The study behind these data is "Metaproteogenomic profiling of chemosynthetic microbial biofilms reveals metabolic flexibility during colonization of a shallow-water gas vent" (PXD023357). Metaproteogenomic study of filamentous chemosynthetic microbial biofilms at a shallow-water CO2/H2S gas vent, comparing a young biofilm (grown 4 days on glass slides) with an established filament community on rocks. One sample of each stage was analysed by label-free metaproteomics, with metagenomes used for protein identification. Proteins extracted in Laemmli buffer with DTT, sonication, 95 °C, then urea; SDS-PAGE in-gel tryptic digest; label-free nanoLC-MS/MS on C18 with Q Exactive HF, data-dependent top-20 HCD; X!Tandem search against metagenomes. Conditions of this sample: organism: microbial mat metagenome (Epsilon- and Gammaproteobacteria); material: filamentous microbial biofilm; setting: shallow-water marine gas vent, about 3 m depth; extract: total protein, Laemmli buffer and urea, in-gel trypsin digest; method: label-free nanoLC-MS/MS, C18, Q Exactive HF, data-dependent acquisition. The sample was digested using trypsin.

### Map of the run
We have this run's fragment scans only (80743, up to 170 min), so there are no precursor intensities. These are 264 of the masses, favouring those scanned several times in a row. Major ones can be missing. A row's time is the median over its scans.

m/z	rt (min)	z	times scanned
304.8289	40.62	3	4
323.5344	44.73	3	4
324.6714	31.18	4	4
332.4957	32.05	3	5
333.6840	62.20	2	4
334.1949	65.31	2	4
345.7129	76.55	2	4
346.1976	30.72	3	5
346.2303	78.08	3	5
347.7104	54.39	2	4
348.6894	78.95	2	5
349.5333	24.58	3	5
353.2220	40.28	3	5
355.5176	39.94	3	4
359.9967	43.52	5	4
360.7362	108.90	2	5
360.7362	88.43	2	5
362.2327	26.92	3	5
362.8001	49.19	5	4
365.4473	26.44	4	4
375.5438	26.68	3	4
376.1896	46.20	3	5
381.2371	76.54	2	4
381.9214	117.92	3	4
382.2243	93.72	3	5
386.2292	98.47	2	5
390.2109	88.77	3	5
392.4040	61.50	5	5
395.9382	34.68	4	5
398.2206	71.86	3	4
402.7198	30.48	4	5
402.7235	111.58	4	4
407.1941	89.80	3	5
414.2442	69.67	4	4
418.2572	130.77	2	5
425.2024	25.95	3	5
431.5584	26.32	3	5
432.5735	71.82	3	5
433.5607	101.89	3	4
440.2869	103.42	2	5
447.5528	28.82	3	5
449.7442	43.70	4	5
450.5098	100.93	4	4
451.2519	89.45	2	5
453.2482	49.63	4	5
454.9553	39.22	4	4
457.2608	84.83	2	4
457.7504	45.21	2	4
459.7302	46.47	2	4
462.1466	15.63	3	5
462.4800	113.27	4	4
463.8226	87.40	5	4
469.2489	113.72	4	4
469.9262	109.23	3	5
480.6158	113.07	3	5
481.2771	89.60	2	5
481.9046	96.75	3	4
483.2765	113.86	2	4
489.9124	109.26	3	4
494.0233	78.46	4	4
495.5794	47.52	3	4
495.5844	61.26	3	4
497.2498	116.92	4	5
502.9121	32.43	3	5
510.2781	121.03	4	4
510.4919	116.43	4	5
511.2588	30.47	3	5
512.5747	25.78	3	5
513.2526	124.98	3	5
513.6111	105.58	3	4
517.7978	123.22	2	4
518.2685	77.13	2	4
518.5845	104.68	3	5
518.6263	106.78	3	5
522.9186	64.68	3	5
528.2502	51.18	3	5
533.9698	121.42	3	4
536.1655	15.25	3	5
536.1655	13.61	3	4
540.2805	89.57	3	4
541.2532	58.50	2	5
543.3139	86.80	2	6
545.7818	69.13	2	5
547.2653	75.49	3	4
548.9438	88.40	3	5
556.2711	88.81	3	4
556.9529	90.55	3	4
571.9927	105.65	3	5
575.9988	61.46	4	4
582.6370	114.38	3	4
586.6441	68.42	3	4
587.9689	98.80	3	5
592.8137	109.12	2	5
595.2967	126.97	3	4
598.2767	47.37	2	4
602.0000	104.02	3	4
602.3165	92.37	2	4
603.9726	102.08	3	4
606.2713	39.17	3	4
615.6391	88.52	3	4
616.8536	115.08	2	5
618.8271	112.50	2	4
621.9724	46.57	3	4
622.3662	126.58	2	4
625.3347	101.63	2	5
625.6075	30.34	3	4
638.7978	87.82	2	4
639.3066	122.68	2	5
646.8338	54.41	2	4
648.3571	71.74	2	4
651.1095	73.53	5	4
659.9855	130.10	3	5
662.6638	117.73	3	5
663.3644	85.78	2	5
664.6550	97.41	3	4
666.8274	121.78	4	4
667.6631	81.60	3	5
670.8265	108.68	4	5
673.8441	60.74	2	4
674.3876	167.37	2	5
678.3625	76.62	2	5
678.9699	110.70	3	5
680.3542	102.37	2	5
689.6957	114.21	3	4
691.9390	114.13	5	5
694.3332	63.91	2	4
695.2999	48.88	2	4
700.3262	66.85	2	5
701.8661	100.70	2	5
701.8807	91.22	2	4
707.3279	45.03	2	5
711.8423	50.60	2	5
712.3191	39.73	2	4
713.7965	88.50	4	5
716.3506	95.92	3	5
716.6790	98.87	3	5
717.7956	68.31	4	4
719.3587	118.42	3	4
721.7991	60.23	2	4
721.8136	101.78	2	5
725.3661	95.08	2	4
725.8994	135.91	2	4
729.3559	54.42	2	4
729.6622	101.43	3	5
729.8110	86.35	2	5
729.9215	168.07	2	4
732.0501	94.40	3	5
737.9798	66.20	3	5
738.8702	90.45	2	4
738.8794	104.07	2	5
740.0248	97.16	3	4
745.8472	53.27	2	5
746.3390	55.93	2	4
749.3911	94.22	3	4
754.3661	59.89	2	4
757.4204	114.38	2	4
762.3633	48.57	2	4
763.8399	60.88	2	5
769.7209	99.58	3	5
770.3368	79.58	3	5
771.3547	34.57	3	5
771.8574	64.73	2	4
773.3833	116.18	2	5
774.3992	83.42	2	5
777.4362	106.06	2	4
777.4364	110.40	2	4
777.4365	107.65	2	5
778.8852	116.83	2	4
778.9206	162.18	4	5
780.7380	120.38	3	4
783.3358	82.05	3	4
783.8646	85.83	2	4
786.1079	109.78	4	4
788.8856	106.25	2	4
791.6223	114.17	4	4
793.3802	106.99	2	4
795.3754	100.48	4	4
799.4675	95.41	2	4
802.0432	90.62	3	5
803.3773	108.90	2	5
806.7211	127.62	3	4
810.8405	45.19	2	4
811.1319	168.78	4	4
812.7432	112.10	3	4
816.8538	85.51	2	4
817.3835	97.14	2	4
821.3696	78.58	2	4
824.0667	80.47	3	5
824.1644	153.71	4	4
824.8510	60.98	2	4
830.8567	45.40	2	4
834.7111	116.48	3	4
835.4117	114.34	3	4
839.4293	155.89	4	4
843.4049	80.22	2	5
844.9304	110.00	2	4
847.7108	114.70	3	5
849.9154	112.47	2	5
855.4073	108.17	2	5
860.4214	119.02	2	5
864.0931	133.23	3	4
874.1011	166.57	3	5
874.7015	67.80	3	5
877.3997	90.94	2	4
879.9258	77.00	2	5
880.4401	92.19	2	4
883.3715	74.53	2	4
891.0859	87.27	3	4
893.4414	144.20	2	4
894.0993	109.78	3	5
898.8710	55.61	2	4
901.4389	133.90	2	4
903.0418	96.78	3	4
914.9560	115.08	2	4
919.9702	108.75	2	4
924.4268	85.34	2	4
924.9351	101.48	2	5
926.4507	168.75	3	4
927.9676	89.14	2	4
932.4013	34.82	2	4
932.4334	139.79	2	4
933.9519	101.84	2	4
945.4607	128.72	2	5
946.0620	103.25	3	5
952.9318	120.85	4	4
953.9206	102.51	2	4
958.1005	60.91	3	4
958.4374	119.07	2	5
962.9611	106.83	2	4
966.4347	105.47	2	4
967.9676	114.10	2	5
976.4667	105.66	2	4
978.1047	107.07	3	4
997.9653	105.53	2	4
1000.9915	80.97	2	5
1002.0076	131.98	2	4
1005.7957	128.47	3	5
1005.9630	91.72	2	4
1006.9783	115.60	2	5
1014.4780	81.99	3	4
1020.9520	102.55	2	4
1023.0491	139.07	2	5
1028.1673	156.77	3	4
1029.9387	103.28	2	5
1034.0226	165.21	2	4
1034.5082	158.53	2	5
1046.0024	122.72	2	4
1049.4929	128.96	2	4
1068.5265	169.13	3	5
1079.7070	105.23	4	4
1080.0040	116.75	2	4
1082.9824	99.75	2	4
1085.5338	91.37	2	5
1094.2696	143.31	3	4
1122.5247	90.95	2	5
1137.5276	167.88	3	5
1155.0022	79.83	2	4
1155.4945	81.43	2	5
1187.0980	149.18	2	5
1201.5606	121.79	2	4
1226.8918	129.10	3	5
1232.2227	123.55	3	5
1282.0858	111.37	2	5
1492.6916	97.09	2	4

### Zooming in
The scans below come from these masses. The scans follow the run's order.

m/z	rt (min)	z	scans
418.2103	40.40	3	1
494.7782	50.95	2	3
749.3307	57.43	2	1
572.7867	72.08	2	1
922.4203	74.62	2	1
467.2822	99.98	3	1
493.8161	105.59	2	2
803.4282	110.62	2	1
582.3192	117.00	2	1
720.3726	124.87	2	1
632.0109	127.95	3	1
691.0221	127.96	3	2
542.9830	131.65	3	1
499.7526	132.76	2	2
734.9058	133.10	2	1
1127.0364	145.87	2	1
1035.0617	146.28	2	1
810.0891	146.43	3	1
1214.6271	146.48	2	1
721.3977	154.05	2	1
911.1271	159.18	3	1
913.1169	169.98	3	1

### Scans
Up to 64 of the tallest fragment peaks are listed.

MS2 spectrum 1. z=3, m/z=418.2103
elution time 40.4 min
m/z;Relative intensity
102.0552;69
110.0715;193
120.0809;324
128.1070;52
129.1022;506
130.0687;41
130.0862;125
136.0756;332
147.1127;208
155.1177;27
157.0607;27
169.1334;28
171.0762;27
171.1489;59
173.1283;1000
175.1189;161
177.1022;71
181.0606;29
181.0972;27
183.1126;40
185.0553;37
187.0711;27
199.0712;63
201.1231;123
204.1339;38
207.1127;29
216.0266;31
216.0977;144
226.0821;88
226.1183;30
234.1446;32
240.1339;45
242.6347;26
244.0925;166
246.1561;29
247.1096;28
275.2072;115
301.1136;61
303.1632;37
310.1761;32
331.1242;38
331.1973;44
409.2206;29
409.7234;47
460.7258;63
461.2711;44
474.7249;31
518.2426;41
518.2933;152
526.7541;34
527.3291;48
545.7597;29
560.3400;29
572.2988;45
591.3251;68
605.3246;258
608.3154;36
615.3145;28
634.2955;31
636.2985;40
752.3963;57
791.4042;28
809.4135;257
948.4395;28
Suggested sequence: SLNEGFSGGEKK
Reliability: 99%
Explained peaks:
m/z 173.13: a2
m/z 129.10: y1-H2O
m/z 120.08: Imm-F
m/z 605.32: y6
m/z 809.41: y8
m/z 147.11: y1
m/z 244.09: NE internal
m/z 518.29: y5
m/z 216.10: NE-CO internal
m/z 130.09: y1-NH3
m/z 201.12: b2
m/z 275.21: y2
m/z 226.08: NE-H2O internal
m/z 102.06: Imm-E
m/z 460.73: y9-H2O^2
m/z 301.11: NEG internal
m/z 752.40: y7
m/z 461.27: y4
m/z 518.24: y10-NH3^2
m/z 183.11: b2-H2O
m/z 331.12: SGGE internal
m/z 303.16: y6^2
m/z 526.75: y10^2
m/z 791.40: y8-H2O
m/z 187.07: EG internal

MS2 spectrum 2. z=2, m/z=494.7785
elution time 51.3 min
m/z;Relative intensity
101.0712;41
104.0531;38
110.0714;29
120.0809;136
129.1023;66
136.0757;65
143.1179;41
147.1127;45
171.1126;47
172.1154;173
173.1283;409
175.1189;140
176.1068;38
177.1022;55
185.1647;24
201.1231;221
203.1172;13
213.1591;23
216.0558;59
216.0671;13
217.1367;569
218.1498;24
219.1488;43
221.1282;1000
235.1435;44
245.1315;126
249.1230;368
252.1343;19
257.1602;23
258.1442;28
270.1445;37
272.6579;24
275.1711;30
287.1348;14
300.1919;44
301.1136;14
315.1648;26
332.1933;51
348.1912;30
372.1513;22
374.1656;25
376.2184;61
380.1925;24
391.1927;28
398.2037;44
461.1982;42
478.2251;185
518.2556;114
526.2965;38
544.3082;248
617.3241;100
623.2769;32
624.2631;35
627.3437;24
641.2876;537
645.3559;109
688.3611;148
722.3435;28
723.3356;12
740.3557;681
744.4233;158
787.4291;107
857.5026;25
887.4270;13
Suggested sequence: MIVTPATQK
Reliability: 99%
Explained peaks:
m/z 217.14: a2
m/z 544.31: y5
m/z 744.42: y7
m/z 245.13: b2
m/z 645.36: y6
m/z 129.10: y1-H2O
m/z 376.22: y3
m/z 147.11: y1
m/z 398.20: PATQ internal
m/z 101.07: Imm-Q
m/z 104.05: Imm-M
m/z 526.30: y5-H2O
m/z 270.14: TPA internal
m/z 275.17: y2
m/z 258.14: y2-NH3
m/z 857.50: y8
m/z 272.66: y5^2
m/z 627.34: y6-H2O
m/z 257.16: y2-H2O
m/z 252.13: TPA-H2O internal

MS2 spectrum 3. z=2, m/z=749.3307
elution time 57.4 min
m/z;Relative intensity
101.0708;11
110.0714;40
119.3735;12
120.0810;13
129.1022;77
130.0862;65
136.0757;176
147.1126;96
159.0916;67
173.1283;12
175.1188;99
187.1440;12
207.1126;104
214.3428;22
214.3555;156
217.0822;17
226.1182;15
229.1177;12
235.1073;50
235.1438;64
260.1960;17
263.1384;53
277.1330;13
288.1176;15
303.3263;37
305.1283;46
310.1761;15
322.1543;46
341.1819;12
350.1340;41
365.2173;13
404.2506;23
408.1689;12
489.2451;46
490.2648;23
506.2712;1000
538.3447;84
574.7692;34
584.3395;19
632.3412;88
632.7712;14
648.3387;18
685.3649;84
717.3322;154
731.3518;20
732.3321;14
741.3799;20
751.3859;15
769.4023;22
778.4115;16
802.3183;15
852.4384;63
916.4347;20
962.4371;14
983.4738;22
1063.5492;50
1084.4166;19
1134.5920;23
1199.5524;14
Suggested sequence: no reliable match

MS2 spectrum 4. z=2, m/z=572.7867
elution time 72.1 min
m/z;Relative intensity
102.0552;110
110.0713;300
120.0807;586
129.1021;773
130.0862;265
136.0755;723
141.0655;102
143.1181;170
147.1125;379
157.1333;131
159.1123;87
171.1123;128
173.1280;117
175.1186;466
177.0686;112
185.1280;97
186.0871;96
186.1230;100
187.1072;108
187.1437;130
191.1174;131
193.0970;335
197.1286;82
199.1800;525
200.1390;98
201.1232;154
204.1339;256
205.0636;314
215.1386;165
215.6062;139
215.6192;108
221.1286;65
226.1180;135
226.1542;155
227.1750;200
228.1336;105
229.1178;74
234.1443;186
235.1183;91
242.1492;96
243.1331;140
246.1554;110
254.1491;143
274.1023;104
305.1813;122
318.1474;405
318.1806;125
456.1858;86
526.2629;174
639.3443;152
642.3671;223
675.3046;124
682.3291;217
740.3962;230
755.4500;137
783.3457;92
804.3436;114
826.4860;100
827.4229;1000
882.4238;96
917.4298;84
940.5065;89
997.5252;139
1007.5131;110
Suggested sequence: M[Oxidation]GISTITSYR
Reliability: 99%
Explained peaks:
m/z 827.42: y7
m/z 136.08: Imm-Y
m/z 175.12: y1
m/z 318.15: b3
m/z 205.06: b2
m/z 740.40: y6
m/z 526.26: y4
m/z 639.34: y5
m/z 254.15: b3-CH4SO
m/z 997.53: y9
m/z 177.07: a2
m/z 141.07: b2-CH4SO
m/z 940.51: y8

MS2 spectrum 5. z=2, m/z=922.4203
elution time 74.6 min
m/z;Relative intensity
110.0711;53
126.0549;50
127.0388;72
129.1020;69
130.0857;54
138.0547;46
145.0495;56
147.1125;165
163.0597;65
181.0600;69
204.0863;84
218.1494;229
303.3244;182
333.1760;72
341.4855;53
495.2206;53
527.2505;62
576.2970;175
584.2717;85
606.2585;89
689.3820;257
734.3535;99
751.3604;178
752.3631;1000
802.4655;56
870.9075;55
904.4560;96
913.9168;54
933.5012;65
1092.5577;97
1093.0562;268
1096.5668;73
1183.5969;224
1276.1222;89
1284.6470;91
Suggested sequence: DGTGDNTSYMIIDKDAK
Reliability: 99%
Explained peaks:
m/z 689.38: y6
m/z 218.15: y2
m/z 1183.60: y10
m/z 576.30: y5
m/z 147.11: y1
m/z 1284.65: y11
m/z 1096.57: y9
m/z 333.18: y3
m/z 129.10: y1-H2O
m/z 933.50: y8
m/z 802.47: y7
m/z 130.09: y1-NH3

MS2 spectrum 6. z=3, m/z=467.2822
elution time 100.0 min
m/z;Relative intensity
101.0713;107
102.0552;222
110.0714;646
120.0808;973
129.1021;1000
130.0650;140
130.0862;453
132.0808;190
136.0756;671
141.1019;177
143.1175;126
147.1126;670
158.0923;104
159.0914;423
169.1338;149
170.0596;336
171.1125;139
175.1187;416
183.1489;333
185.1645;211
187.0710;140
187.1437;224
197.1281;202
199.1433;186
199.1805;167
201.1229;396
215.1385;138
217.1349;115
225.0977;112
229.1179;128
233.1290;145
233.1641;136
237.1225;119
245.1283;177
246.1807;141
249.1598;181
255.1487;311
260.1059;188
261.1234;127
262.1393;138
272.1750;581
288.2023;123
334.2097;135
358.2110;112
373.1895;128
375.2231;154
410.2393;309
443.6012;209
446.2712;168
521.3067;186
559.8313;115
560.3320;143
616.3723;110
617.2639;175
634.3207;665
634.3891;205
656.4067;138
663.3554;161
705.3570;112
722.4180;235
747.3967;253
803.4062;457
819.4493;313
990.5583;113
Suggested sequence: PAIKEQVIQFVK
Reliability: 99%
Explained peaks:
m/z 129.10: y1-H2O
m/z 120.08: Imm-F
m/z 147.11: y1
m/z 130.09: y1-NH3
m/z 102.06: Imm-E
m/z 634.39: y5
m/z 197.13: y3^2
m/z 521.31: y4
m/z 141.10: a2
m/z 560.33: y9^2 M+1
m/z 246.18: y2
m/z 559.83: y9^2
m/z 990.56: y8
m/z 616.37: y10^2
m/z 101.07: Imm-Q

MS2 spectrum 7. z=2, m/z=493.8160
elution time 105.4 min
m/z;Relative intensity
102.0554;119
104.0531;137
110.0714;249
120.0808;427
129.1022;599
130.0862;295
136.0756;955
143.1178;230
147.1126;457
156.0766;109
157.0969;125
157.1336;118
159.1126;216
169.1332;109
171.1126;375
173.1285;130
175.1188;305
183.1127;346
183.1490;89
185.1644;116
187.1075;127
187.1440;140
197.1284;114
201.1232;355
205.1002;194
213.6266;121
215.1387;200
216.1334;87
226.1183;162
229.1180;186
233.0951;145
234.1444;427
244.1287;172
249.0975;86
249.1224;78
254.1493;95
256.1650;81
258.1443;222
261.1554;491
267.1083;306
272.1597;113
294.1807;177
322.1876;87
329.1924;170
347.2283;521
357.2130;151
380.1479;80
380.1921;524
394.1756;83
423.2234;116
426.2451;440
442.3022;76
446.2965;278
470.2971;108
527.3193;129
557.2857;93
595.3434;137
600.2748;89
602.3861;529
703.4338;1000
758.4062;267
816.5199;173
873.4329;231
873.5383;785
Suggested sequence: IGITGVVLSK
Reliability: 99%
Explained peaks:
m/z 703.43: y7
m/z 873.54: y9
m/z 129.10: y1-H2O
m/z 602.39: y6
m/z 347.23: y3
m/z 147.11: y1
m/z 234.14: y2
m/z 171.11: b2
m/z 130.09: y1-NH3
m/z 446.30: y4
m/z 143.12: a2
m/z 258.14: TGV internal
m/z 816.52: y8
m/z 357.21: TGVV internal
m/z 272.16: GIT internal
m/z 254.15: GIT-H2O internal
m/z 216.13: y2-H2O
m/z 256.17: GVV internal

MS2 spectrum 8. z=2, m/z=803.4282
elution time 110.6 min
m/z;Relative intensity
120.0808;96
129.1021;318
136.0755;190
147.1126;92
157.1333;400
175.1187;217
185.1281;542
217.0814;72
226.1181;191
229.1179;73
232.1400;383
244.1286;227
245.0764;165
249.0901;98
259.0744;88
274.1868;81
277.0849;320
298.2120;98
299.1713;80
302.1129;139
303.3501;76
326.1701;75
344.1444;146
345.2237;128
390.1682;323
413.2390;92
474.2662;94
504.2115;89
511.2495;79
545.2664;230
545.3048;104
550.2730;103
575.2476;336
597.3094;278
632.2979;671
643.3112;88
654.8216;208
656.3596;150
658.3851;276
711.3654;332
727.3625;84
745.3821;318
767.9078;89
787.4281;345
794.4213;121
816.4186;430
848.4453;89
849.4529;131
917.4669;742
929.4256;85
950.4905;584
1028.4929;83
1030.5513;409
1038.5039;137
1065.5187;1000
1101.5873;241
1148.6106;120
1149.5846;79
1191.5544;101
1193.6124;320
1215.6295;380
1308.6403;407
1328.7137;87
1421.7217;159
Suggested sequence: VIAEKYDELLQER
Reliability: 50%
Also possible: VIAEKDYELLQER, 30%
The order of two neighbouring residues is in doubt.
Explained peaks (first sequence):
m/z 1065.52: y8
m/z 787.43: y6
m/z 1193.61: y9
m/z 745.38: y12-NH3^2
m/z 597.31: y9^2
m/z 658.39: y5
m/z 175.12: y1
m/z 136.08: Imm-Y
m/z 794.42: parent-H2O^2
m/z 545.30: y4
m/z 413.24: b4

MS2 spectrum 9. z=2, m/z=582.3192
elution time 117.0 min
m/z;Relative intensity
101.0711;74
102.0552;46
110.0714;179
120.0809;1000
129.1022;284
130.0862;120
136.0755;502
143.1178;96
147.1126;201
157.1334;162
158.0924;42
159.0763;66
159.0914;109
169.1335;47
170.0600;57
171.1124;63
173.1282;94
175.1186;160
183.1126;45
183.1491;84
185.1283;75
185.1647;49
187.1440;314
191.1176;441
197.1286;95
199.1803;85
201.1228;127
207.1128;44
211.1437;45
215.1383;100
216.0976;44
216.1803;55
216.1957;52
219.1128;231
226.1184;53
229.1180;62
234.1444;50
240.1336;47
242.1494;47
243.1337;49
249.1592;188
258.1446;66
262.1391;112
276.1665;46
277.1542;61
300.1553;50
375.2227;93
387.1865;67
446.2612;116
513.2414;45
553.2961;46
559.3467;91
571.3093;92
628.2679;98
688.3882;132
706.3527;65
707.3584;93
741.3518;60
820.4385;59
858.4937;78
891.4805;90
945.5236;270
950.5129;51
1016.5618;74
Suggested sequence: FASGLELAIDK
Reliability: 99%
Explained peaks:
m/z 120.08: Imm-F
m/z 191.12: a2
m/z 129.10: y1-H2O
m/z 945.52: y9
m/z 219.11: b2
m/z 147.11: y1
m/z 688.39: y6
m/z 130.09: y1-NH3
m/z 446.26: y4
m/z 262.14: y2
m/z 375.22: y3
m/z 559.35: y5
m/z 858.49: y8
m/z 1016.56: y10
m/z 387.19: SGLE internal
m/z 258.14: SGL internal
m/z 300.16: GLE internal
m/z 240.13: SGL-H2O internal
m/z 102.06: Imm-E
m/z 216.10: ASG internal

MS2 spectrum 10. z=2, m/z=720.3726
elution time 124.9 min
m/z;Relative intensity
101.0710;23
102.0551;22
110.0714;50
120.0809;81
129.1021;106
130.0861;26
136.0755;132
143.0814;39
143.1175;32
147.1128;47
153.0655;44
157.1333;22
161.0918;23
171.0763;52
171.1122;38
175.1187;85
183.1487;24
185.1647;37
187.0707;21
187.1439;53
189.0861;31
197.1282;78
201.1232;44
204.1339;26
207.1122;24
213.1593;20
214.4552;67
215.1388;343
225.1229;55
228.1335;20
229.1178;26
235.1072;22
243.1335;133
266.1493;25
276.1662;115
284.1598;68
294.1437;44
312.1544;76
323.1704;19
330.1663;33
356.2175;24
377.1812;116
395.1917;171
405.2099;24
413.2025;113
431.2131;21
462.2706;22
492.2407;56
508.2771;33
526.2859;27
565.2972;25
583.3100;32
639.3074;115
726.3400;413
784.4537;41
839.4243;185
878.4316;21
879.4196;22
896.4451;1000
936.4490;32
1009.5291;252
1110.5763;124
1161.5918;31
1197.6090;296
Suggested sequence: ELSTLGLSFSETR
Reliability: 99%
Explained peaks:
m/z 896.45: y8
m/z 726.34: y6
m/z 215.14: a2
m/z 1197.61: y11
m/z 1009.53: y9
m/z 839.42: y7
m/z 243.13: b2
m/z 1110.58: y10
m/z 276.17: y2
m/z 639.31: y5
m/z 413.20: b4-H2O
m/z 175.12: y1
m/z 120.08: Imm-F
m/z 312.15: b3-H2O
m/z 492.24: y4
m/z 225.12: b2-H2O
m/z 171.08: ST-H2O internal
m/z 201.12: LS internal
m/z 171.11: LG internal
m/z 330.17: b3
m/z 143.12: LG-CO internal
m/z 583.31: b6-H2O
m/z 189.09: ST internal
m/z 526.29: b5-H2O
m/z 405.21: y3
m/z 207.11: SF-CO internal
m/z 161.09: ST-CO internal
m/z 102.06: a1
m/z 879.42: y8-NH3
m/z 235.11: SF internal
m/z 878.43: y8-H2O
m/z 431.21: b4

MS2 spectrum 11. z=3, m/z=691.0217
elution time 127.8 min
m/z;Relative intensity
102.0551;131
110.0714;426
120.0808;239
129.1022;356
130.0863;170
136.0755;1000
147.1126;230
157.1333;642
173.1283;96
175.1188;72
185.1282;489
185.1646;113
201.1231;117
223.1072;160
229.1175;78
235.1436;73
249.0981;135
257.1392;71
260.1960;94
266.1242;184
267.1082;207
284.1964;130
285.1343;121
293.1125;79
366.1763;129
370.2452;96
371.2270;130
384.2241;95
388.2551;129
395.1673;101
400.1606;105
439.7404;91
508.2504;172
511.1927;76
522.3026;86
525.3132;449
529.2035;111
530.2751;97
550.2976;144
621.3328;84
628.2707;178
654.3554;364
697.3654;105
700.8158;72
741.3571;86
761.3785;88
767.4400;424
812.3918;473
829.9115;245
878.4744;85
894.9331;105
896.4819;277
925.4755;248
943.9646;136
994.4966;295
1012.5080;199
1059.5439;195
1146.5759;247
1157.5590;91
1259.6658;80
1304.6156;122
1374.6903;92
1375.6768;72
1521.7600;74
Suggested sequence: ALVEHFDISYELEHQIK
Reliability: 99%
Explained peaks:
m/z 136.08: Imm-Y
m/z 157.13: a2
m/z 185.13: b2
m/z 812.39: b7
m/z 525.31: y4
m/z 110.07: Imm-H
m/z 767.44: y6
m/z 654.36: y5
m/z 129.10: y1-H2O
m/z 994.50: b9-H2O
m/z 896.48: y7
m/z 925.48: b8
m/z 1146.58: y9
m/z 829.91: y13^2
m/z 120.08: Imm-F
m/z 147.11: y1
m/z 267.11: EH internal
m/z 1012.51: b9
m/z 1059.54: y8
m/z 266.12: HQ internal
m/z 508.25: LEHQ internal
m/z 130.09: y1-NH3
m/z 550.30: b5
m/z 943.96: y15^2
m/z 249.10: EH-H2O internal
m/z 102.06: Imm-E
m/z 371.23: y3-NH3
m/z 284.20: b3
m/z 388.26: y3
m/z 366.18: VEH internal
m/z 1304.62: b11
m/z 285.13: HF internal
m/z 201.12: IS internal
m/z 529.20: EHFD internal
m/z 697.37: b6
m/z 400.16: HFD internal
m/z 395.17: EHQ internal
m/z 530.28: y8^2
m/z 173.13: IS-CO internal
m/z 370.25: y3-H2O
m/z 384.22: y6^2
m/z 260.20: y2
m/z 1374.69: y11
m/z 1157.56: b10-H2O
m/z 439.74: y7-H2O^2
m/z 761.38: y12^2
m/z 522.30: a5
m/z 878.47: y7-H2O
m/z 621.33: y10-H2O^2
m/z 1259.67: y10
m/z 293.11: YE internal
m/z 229.12: VE internal
m/z 1521.76: y12
m/z 257.14: HF-CO internal

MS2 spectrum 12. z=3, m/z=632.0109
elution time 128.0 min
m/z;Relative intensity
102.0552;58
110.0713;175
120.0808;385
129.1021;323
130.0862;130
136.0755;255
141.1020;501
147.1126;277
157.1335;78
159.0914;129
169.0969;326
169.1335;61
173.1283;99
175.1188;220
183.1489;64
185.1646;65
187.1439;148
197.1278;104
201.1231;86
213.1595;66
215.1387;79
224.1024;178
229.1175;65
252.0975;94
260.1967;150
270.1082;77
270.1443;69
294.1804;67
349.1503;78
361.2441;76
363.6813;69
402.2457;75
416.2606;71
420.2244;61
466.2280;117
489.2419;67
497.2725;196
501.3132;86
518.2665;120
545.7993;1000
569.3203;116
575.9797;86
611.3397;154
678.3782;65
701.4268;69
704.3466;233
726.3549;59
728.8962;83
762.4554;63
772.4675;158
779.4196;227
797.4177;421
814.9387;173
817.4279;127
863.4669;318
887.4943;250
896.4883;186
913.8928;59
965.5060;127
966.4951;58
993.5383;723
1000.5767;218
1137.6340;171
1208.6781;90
Suggested sequence: PAPATTFAHLDATVVLNR
Reliability: 99%
Explained peaks:
m/z 141.10: a2
m/z 120.08: Imm-F
m/z 169.10: b2
m/z 863.47: y16^2
m/z 887.49: y8
m/z 779.42: y14^2
m/z 175.12: y1
m/z 1000.58: y9
m/z 110.07: Imm-H
m/z 814.94: y15^2
m/z 1137.63: y10
m/z 772.47: y7
m/z 569.32: y10^2
m/z 1208.68: y11
m/z 501.31: y4
m/z 575.98: y16^3
m/z 728.90: y13^2
m/z 402.25: y3
m/z 701.43: y6
m/z 270.14: PAT internal
m/z 678.38: y12^2
m/z 420.22: b5-H2O

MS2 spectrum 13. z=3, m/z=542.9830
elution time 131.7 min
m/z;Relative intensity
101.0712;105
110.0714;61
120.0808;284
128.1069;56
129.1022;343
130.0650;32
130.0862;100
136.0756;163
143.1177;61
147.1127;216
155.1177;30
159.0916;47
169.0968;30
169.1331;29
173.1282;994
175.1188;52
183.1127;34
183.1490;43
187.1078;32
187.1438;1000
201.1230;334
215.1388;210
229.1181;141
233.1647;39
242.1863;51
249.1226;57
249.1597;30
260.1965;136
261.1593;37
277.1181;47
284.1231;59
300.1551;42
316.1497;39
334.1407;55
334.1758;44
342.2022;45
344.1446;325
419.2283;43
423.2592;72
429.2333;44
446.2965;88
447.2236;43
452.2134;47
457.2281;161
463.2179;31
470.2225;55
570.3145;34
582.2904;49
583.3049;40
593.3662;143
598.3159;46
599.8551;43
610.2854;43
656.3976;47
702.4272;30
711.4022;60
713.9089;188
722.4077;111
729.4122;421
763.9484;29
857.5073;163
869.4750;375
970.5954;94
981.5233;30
Suggested sequence: TVDIDLLKPADSVLK
Reliability: 99%
Explained peaks:
m/z 173.13: a2
m/z 729.41: y7
m/z 129.10: y1-H2O
m/z 201.12: b2
m/z 344.14: DID internal
m/z 147.11: y1
m/z 215.14: y4-NH3^2
m/z 713.91: y13^2
m/z 857.51: y8
m/z 457.23: DIDL internal
m/z 229.12: DI internal
m/z 260.20: y2
m/z 130.09: y1-NH3
m/z 970.60: y9
m/z 446.30: y4
m/z 711.40: y7-H2O
m/z 284.12: PAD internal
m/z 470.22: PADSV internal
m/z 242.19: y2-H2O
m/z 656.40: y12^2
m/z 342.20: IDL internal
m/z 429.23: b4
m/z 599.86: y11^2
m/z 583.30: PADSVL internal
m/z 316.15: b3
m/z 183.11: b2-H2O
m/z 187.11: SV internal
m/z 169.10: PA internal

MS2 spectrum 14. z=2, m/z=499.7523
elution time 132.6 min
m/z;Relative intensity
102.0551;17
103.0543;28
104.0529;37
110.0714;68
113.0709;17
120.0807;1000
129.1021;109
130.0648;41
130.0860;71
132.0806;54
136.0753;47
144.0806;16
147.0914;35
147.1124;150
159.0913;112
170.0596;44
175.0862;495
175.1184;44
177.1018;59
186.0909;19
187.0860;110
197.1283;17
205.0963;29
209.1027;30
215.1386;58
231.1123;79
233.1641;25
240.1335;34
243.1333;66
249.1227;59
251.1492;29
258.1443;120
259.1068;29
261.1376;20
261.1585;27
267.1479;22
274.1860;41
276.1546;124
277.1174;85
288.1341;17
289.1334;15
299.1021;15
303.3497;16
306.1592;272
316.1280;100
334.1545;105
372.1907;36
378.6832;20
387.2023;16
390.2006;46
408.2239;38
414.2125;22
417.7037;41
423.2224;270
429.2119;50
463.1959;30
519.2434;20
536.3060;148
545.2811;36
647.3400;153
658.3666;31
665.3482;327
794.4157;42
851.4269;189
Suggested sequence: unknown

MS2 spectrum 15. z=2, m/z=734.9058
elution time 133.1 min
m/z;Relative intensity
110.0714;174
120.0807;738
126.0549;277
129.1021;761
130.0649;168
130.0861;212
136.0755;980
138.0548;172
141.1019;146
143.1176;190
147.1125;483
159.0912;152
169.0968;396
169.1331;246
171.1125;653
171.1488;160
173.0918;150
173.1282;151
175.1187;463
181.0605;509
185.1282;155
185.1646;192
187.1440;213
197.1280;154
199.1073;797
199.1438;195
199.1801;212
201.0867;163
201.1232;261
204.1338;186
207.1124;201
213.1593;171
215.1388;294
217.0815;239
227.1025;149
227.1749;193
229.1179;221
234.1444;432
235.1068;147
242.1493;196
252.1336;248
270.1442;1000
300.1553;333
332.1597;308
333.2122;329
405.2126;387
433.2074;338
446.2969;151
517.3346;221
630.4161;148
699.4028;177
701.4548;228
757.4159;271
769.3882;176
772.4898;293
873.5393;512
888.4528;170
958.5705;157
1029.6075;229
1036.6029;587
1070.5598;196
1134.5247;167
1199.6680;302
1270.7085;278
Suggested sequence: TPAYYTAAIAIVSK
Reliability: 99%
Explained peaks:
m/z 270.14: b3
m/z 136.08: Imm-Y
m/z 199.11: b2
m/z 129.10: y1-H2O
m/z 171.11: a2
m/z 1036.60: y10
m/z 873.54: y9
m/z 147.11: y1
m/z 234.14: y2
m/z 169.10: PA internal
m/z 405.21: a4
m/z 433.21: b4
m/z 333.21: y3
m/z 332.16: PAY internal
m/z 1199.67: y11
m/z 772.49: y8
m/z 1270.71: y12
m/z 252.13: b3-H2O
m/z 701.45: y7
m/z 517.33: y5
m/z 130.09: y1-NH3
m/z 207.11: AY-CO internal
m/z 242.15: a3
m/z 185.16: IV-CO internal
m/z 213.16: IV internal
m/z 185.13: AI internal
m/z 446.30: y4
m/z 173.09: TA internal
m/z 630.42: y6
m/z 235.11: AY internal
m/z 141.10: PA-CO internal

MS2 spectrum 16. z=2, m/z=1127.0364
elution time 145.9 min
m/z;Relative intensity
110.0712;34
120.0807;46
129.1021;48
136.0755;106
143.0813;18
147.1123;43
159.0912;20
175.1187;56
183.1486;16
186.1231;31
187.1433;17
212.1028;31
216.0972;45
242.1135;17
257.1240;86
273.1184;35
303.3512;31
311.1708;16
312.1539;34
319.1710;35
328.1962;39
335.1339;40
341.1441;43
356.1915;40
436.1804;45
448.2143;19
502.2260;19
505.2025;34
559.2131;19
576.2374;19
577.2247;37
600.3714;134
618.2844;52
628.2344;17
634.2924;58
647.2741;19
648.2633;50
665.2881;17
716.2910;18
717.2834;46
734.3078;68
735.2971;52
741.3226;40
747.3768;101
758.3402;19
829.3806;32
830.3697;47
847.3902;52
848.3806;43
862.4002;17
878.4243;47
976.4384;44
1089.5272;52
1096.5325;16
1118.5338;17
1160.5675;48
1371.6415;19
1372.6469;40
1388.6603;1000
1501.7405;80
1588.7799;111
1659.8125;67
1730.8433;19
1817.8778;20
Suggested sequence: YGNTSAASIPMAINDIWESGR
Reliability: 99%
Explained peaks:
m/z 1388.66: y12
m/z 1588.78: y14
m/z 136.08: Imm-Y
m/z 747.38: y6
m/z 1501.74: y13
m/z 734.31: b8-H2O
m/z 1659.81: y15
m/z 634.29: y5
m/z 175.12: y1
m/z 1089.53: y9
m/z 735.30: b8-NH3
m/z 847.39: b9-H2O
m/z 648.26: b7-NH3
m/z 1160.57: y10
m/z 436.18: b4
m/z 216.10: NT internal
m/z 976.44: y8
m/z 848.38: b9-NH3
m/z 335.13: b3
m/z 577.22: b6-NH3
m/z 273.12: GNT internal
m/z 319.17: y3
m/z 505.20: b5-H2O
m/z 159.09: Imm-W
m/z 1817.88: y17
m/z 647.27: b7-H2O
m/z 576.24: b6-H2O
m/z 448.21: y4
m/z 1371.64: y12-NH3
m/z 1730.84: y16
m/z 143.08: AA internal
m/z 665.29: b7
m/z 862.40: y7

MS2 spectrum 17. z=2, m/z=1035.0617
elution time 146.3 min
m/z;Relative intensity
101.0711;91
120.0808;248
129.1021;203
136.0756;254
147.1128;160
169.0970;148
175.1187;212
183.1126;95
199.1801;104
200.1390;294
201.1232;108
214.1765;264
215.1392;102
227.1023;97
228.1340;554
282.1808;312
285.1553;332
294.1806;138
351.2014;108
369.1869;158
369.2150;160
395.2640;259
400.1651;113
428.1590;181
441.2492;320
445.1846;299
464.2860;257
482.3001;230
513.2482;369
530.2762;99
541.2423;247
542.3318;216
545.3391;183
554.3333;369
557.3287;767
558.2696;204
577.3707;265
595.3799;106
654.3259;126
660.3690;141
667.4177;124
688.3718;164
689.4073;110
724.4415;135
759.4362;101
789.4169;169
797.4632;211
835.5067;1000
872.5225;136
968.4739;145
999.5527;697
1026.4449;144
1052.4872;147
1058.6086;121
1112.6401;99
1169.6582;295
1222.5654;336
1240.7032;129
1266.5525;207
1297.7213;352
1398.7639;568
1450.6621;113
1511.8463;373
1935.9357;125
Suggested sequence: AGANMIITGAGLPLTMPE[Methyl]AVK
Reliability: 85%
Explained peaks:
m/z 557.33: y5
m/z 999.55: y9
m/z 1398.76: y14
m/z 1511.85: y15
m/z 1297.72: y13
m/z 445.18: b5
m/z 1169.66: y11
m/z 541.24: b6-NH3
m/z 558.27: b6
m/z 129.10: y1-H2O
m/z 428.16: b5-NH3
m/z 789.42: y7
m/z 688.37: y6
m/z 147.11: y1
m/z 1240.70: y12
m/z 654.33: b7-NH3
m/z 1112.64: y10
m/z 530.28: a6
m/z 101.07: a2

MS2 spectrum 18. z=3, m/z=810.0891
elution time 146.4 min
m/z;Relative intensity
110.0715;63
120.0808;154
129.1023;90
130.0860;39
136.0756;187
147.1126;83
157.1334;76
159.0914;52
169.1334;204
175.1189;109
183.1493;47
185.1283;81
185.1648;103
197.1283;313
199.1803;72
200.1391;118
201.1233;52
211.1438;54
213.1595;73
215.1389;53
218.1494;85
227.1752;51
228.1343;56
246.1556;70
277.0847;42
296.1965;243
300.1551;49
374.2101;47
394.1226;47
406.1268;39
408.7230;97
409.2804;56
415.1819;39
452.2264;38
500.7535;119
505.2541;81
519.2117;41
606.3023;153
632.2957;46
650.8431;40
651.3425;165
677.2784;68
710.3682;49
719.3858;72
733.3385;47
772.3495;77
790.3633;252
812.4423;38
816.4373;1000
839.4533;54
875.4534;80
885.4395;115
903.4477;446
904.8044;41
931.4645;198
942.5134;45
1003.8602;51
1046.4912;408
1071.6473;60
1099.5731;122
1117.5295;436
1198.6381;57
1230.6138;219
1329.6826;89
Suggested sequence: LLM[Oxidation]EETGIPVVIADDPLTC[Carbamidomethyl]VAR
Reliability: 99%
Explained peaks:
m/z 816.44: y7
m/z 903.45: b8
m/z 1117.53: y10
m/z 1046.49: y9
m/z 197.13: PV internal
m/z 790.36: b7
m/z 296.20: PVV internal
m/z 1230.61: y11
m/z 169.13: PV-CO internal
m/z 931.46: y8
m/z 606.30: y5
m/z 1099.57: b10
m/z 885.44: b8-H2O
m/z 175.12: y1
m/z 185.16: VI-CO internal
m/z 408.72: y7^2
m/z 1329.68: y12
m/z 185.13: IA internal
m/z 505.25: y4
m/z 875.45: a8
m/z 772.35: b7-H2O
m/z 157.13: IA-CO internal
m/z 213.16: VI internal
m/z 719.39: y6
m/z 199.18: a2
m/z 246.16: y2
m/z 1198.64: b11
m/z 409.28: IPVV internal
m/z 211.14: IP internal
m/z 839.45: y16-H2O^2
m/z 215.14: LT internal
m/z 227.18: b2
m/z 300.16: IAD internal
m/z 183.15: IP-CO internal
m/z 374.21: b3
m/z 733.34: b6
m/z 632.30: b5
m/z 277.08: M[Oxidation]E internal
m/z 519.21: LM[Oxidation]EE internal
m/z 415.18: IADD internal
m/z 406.13: M[Oxidation]EE internal

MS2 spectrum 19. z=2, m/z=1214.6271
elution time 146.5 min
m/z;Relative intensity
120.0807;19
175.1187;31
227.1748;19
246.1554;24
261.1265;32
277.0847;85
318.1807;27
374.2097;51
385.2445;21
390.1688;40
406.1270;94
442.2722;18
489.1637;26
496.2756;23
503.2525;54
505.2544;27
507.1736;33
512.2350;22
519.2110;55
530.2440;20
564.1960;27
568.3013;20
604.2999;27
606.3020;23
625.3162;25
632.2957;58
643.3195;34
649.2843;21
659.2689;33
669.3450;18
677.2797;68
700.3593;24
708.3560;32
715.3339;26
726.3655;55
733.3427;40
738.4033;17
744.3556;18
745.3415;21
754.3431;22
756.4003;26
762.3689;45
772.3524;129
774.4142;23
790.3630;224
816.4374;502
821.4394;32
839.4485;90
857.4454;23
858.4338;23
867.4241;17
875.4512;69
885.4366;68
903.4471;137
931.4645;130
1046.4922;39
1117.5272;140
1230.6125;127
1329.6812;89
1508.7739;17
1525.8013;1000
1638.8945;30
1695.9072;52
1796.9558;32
The same neutral mass as scan 18, at another charge and at about the same time. Shared peaks include that scan's y4, y5, y7, y8, y9, y10, y11 and y12.
Suggested sequence: LLM[Oxidation]EETGIPVVIADDPLTC[Carbamidomethyl]VAR
Reliability: 99%
Explained peaks:
m/z 1525.80: y14
m/z 816.44: y7
m/z 790.36: b7
m/z 1117.53: y10
m/z 903.45: b8
m/z 931.46: y8
m/z 772.35: b7-H2O
m/z 1230.61: y11
m/z 406.13: M[Oxidation]EE internal
m/z 839.45: y16-H2O^2
m/z 1329.68: y12
m/z 277.08: M[Oxidation]E internal
m/z 875.45: a8
m/z 885.44: b8-H2O
m/z 632.30: b5
m/z 726.37: b7-CH4SO
m/z 519.21: LM[Oxidation]EE internal
m/z 503.25: b4
m/z 1695.91: y16
m/z 374.21: b3
m/z 762.37: a7
m/z 390.17: LM[Oxidation]E internal
m/z 733.34: b6
m/z 1046.49: y9
m/z 507.17: M[Oxidation]EET internal
m/z 261.13: LM[Oxidation] internal
m/z 1796.96: y17
m/z 175.12: y1
m/z 1638.89: y15
m/z 604.30: a5
m/z 505.25: y4
m/z 715.33: b6-H2O
m/z 246.16: y2
m/z 606.30: y5
m/z 227.17: b2
m/z 669.35: b6-CH4SO
m/z 1508.77: y14-NH3

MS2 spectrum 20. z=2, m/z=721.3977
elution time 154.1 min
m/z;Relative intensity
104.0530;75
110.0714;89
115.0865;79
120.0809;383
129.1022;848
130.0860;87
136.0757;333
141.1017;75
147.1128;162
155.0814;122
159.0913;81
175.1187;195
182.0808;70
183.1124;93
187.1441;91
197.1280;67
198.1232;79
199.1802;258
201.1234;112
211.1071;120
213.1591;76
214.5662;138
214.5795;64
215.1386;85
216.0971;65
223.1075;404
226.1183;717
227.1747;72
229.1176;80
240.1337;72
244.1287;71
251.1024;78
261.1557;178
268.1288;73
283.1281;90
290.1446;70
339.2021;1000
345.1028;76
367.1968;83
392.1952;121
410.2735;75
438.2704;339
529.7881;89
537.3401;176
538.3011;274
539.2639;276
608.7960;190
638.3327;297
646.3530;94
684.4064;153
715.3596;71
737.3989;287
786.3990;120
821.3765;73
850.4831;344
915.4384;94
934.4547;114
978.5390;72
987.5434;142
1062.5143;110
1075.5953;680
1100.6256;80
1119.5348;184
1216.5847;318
Suggested sequence: [Gln->pyro-Glu]-QVGIPNLVVFMNK
Reliability: 99%
Explained peaks:
m/z 129.10: y1-H2O
m/z 120.08: Imm-F
m/z 850.48: y7
m/z 438.27: IPNL internal
m/z 638.33: y5
m/z 737.40: y6
m/z 539.26: y4
m/z 261.16: y2
m/z 147.11: y1
m/z 392.20: y3
m/z 211.11: b2
m/z 183.11: a2
m/z 130.09: y1-NH3
m/z 251.10: b3-NH3
m/z 104.05: Imm-M
m/z 268.13: b3
m/z 240.13: a3
m/z 244.13: y2-NH3

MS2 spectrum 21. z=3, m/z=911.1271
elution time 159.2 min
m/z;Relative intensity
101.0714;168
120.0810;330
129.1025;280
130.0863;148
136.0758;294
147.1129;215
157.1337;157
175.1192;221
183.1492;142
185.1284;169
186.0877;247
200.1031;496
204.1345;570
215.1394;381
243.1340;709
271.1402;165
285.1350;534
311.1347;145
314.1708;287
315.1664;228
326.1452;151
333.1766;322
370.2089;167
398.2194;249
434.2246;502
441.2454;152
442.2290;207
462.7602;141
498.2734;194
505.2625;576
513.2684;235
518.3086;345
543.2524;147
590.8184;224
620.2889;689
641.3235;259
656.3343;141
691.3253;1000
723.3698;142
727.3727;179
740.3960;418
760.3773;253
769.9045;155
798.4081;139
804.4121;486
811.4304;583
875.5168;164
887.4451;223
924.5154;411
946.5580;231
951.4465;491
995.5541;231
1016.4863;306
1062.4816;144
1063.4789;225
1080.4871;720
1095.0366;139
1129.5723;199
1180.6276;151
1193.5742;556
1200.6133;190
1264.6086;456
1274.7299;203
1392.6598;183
Suggested sequence: LEAEAQVALANASAQALEM[Oxidation]IADATEGK
Reliability: 90%
Explained peaks:
m/z 691.33: y7
m/z 1080.49: y10
m/z 243.13: b2
m/z 620.29: y6
m/z 505.26: y5
m/z 204.13: y2
m/z 1193.57: y11
m/z 434.22: y4
m/z 200.10: AQ internal
m/z 951.45: y9
m/z 804.41: y8
m/z 1264.61: y12
m/z 215.14: a2
m/z 333.18: y3
m/z 1016.49: y10-CH4SO
m/z 314.17: b3
m/z 129.10: y1-H2O
m/z 186.09: AN internal
m/z 315.17: y3-H2O
m/z 887.45: y9-CH4SO
m/z 147.11: y1
m/z 442.23: QALE internal
m/z 1129.57: y11-CH4SO
m/z 1200.61: y12-CH4SO
m/z 1392.66: y13
m/z 185.13: AL internal
m/z 101.07: Imm-Q
m/z 370.21: AQVA internal
m/z 271.14: AQA internal
m/z 157.13: AL-CO internal
m/z 130.09: y1-NH3
m/z 1062.48: y10-H2O
m/z 723.37: b7-H2O

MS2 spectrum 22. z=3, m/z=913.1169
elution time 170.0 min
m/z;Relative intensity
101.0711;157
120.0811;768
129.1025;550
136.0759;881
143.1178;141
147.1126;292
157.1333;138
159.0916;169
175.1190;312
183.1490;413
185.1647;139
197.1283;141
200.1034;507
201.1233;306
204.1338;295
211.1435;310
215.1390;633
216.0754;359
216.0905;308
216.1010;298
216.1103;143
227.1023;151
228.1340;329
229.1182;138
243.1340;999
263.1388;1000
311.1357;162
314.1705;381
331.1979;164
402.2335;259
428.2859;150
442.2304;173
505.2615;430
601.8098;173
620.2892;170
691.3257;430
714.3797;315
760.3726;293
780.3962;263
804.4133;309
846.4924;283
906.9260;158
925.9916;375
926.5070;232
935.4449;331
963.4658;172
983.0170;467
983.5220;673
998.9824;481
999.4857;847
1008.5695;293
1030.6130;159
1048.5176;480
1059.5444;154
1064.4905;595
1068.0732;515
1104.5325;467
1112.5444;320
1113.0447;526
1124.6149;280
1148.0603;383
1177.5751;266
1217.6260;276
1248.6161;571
Suggested sequence: no peptide assigned

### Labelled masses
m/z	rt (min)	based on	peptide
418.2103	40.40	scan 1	SLNEGFSGGEKK
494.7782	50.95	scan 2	MIVTPATQK
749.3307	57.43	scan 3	unassigned
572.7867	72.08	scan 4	M[Oxidation]GISTITSYR
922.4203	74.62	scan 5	DGTGDNTSYMIIDKDAK
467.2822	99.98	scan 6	PAIKEQVIQFVK
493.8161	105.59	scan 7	IGITGVVLSK
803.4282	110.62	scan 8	VIAEKYDELLQER (uncertain)
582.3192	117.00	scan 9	FASGLELAIDK
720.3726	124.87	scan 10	ELSTLGLSFSETR
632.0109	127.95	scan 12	PAPATTFAHLDATVVLNR
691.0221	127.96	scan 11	ALVEHFDISYELEHQIK
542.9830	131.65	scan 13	TVDIDLLKPADSVLK
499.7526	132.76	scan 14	unassigned
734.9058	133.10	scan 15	TPAYYTAAIAIVSK
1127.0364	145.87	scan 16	YGNTSAASIPMAINDIWESGR
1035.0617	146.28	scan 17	AGANMIITGAGLPLTMPE[Methyl]AVK
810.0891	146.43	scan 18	LLM[Oxidation]EETGIPVVIADDPLTC[Carbamidomethyl]VAR
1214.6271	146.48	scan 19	LLM[Oxidation]EETGIPVVIADDPLTC[Carbamidomethyl]VAR
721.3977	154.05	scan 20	[Gln->pyro-Glu]-QVGIPNLVVFMNK
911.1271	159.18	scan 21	LEAEAQVALANASAQALEM[Oxidation]IADATEGK
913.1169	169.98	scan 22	unassigned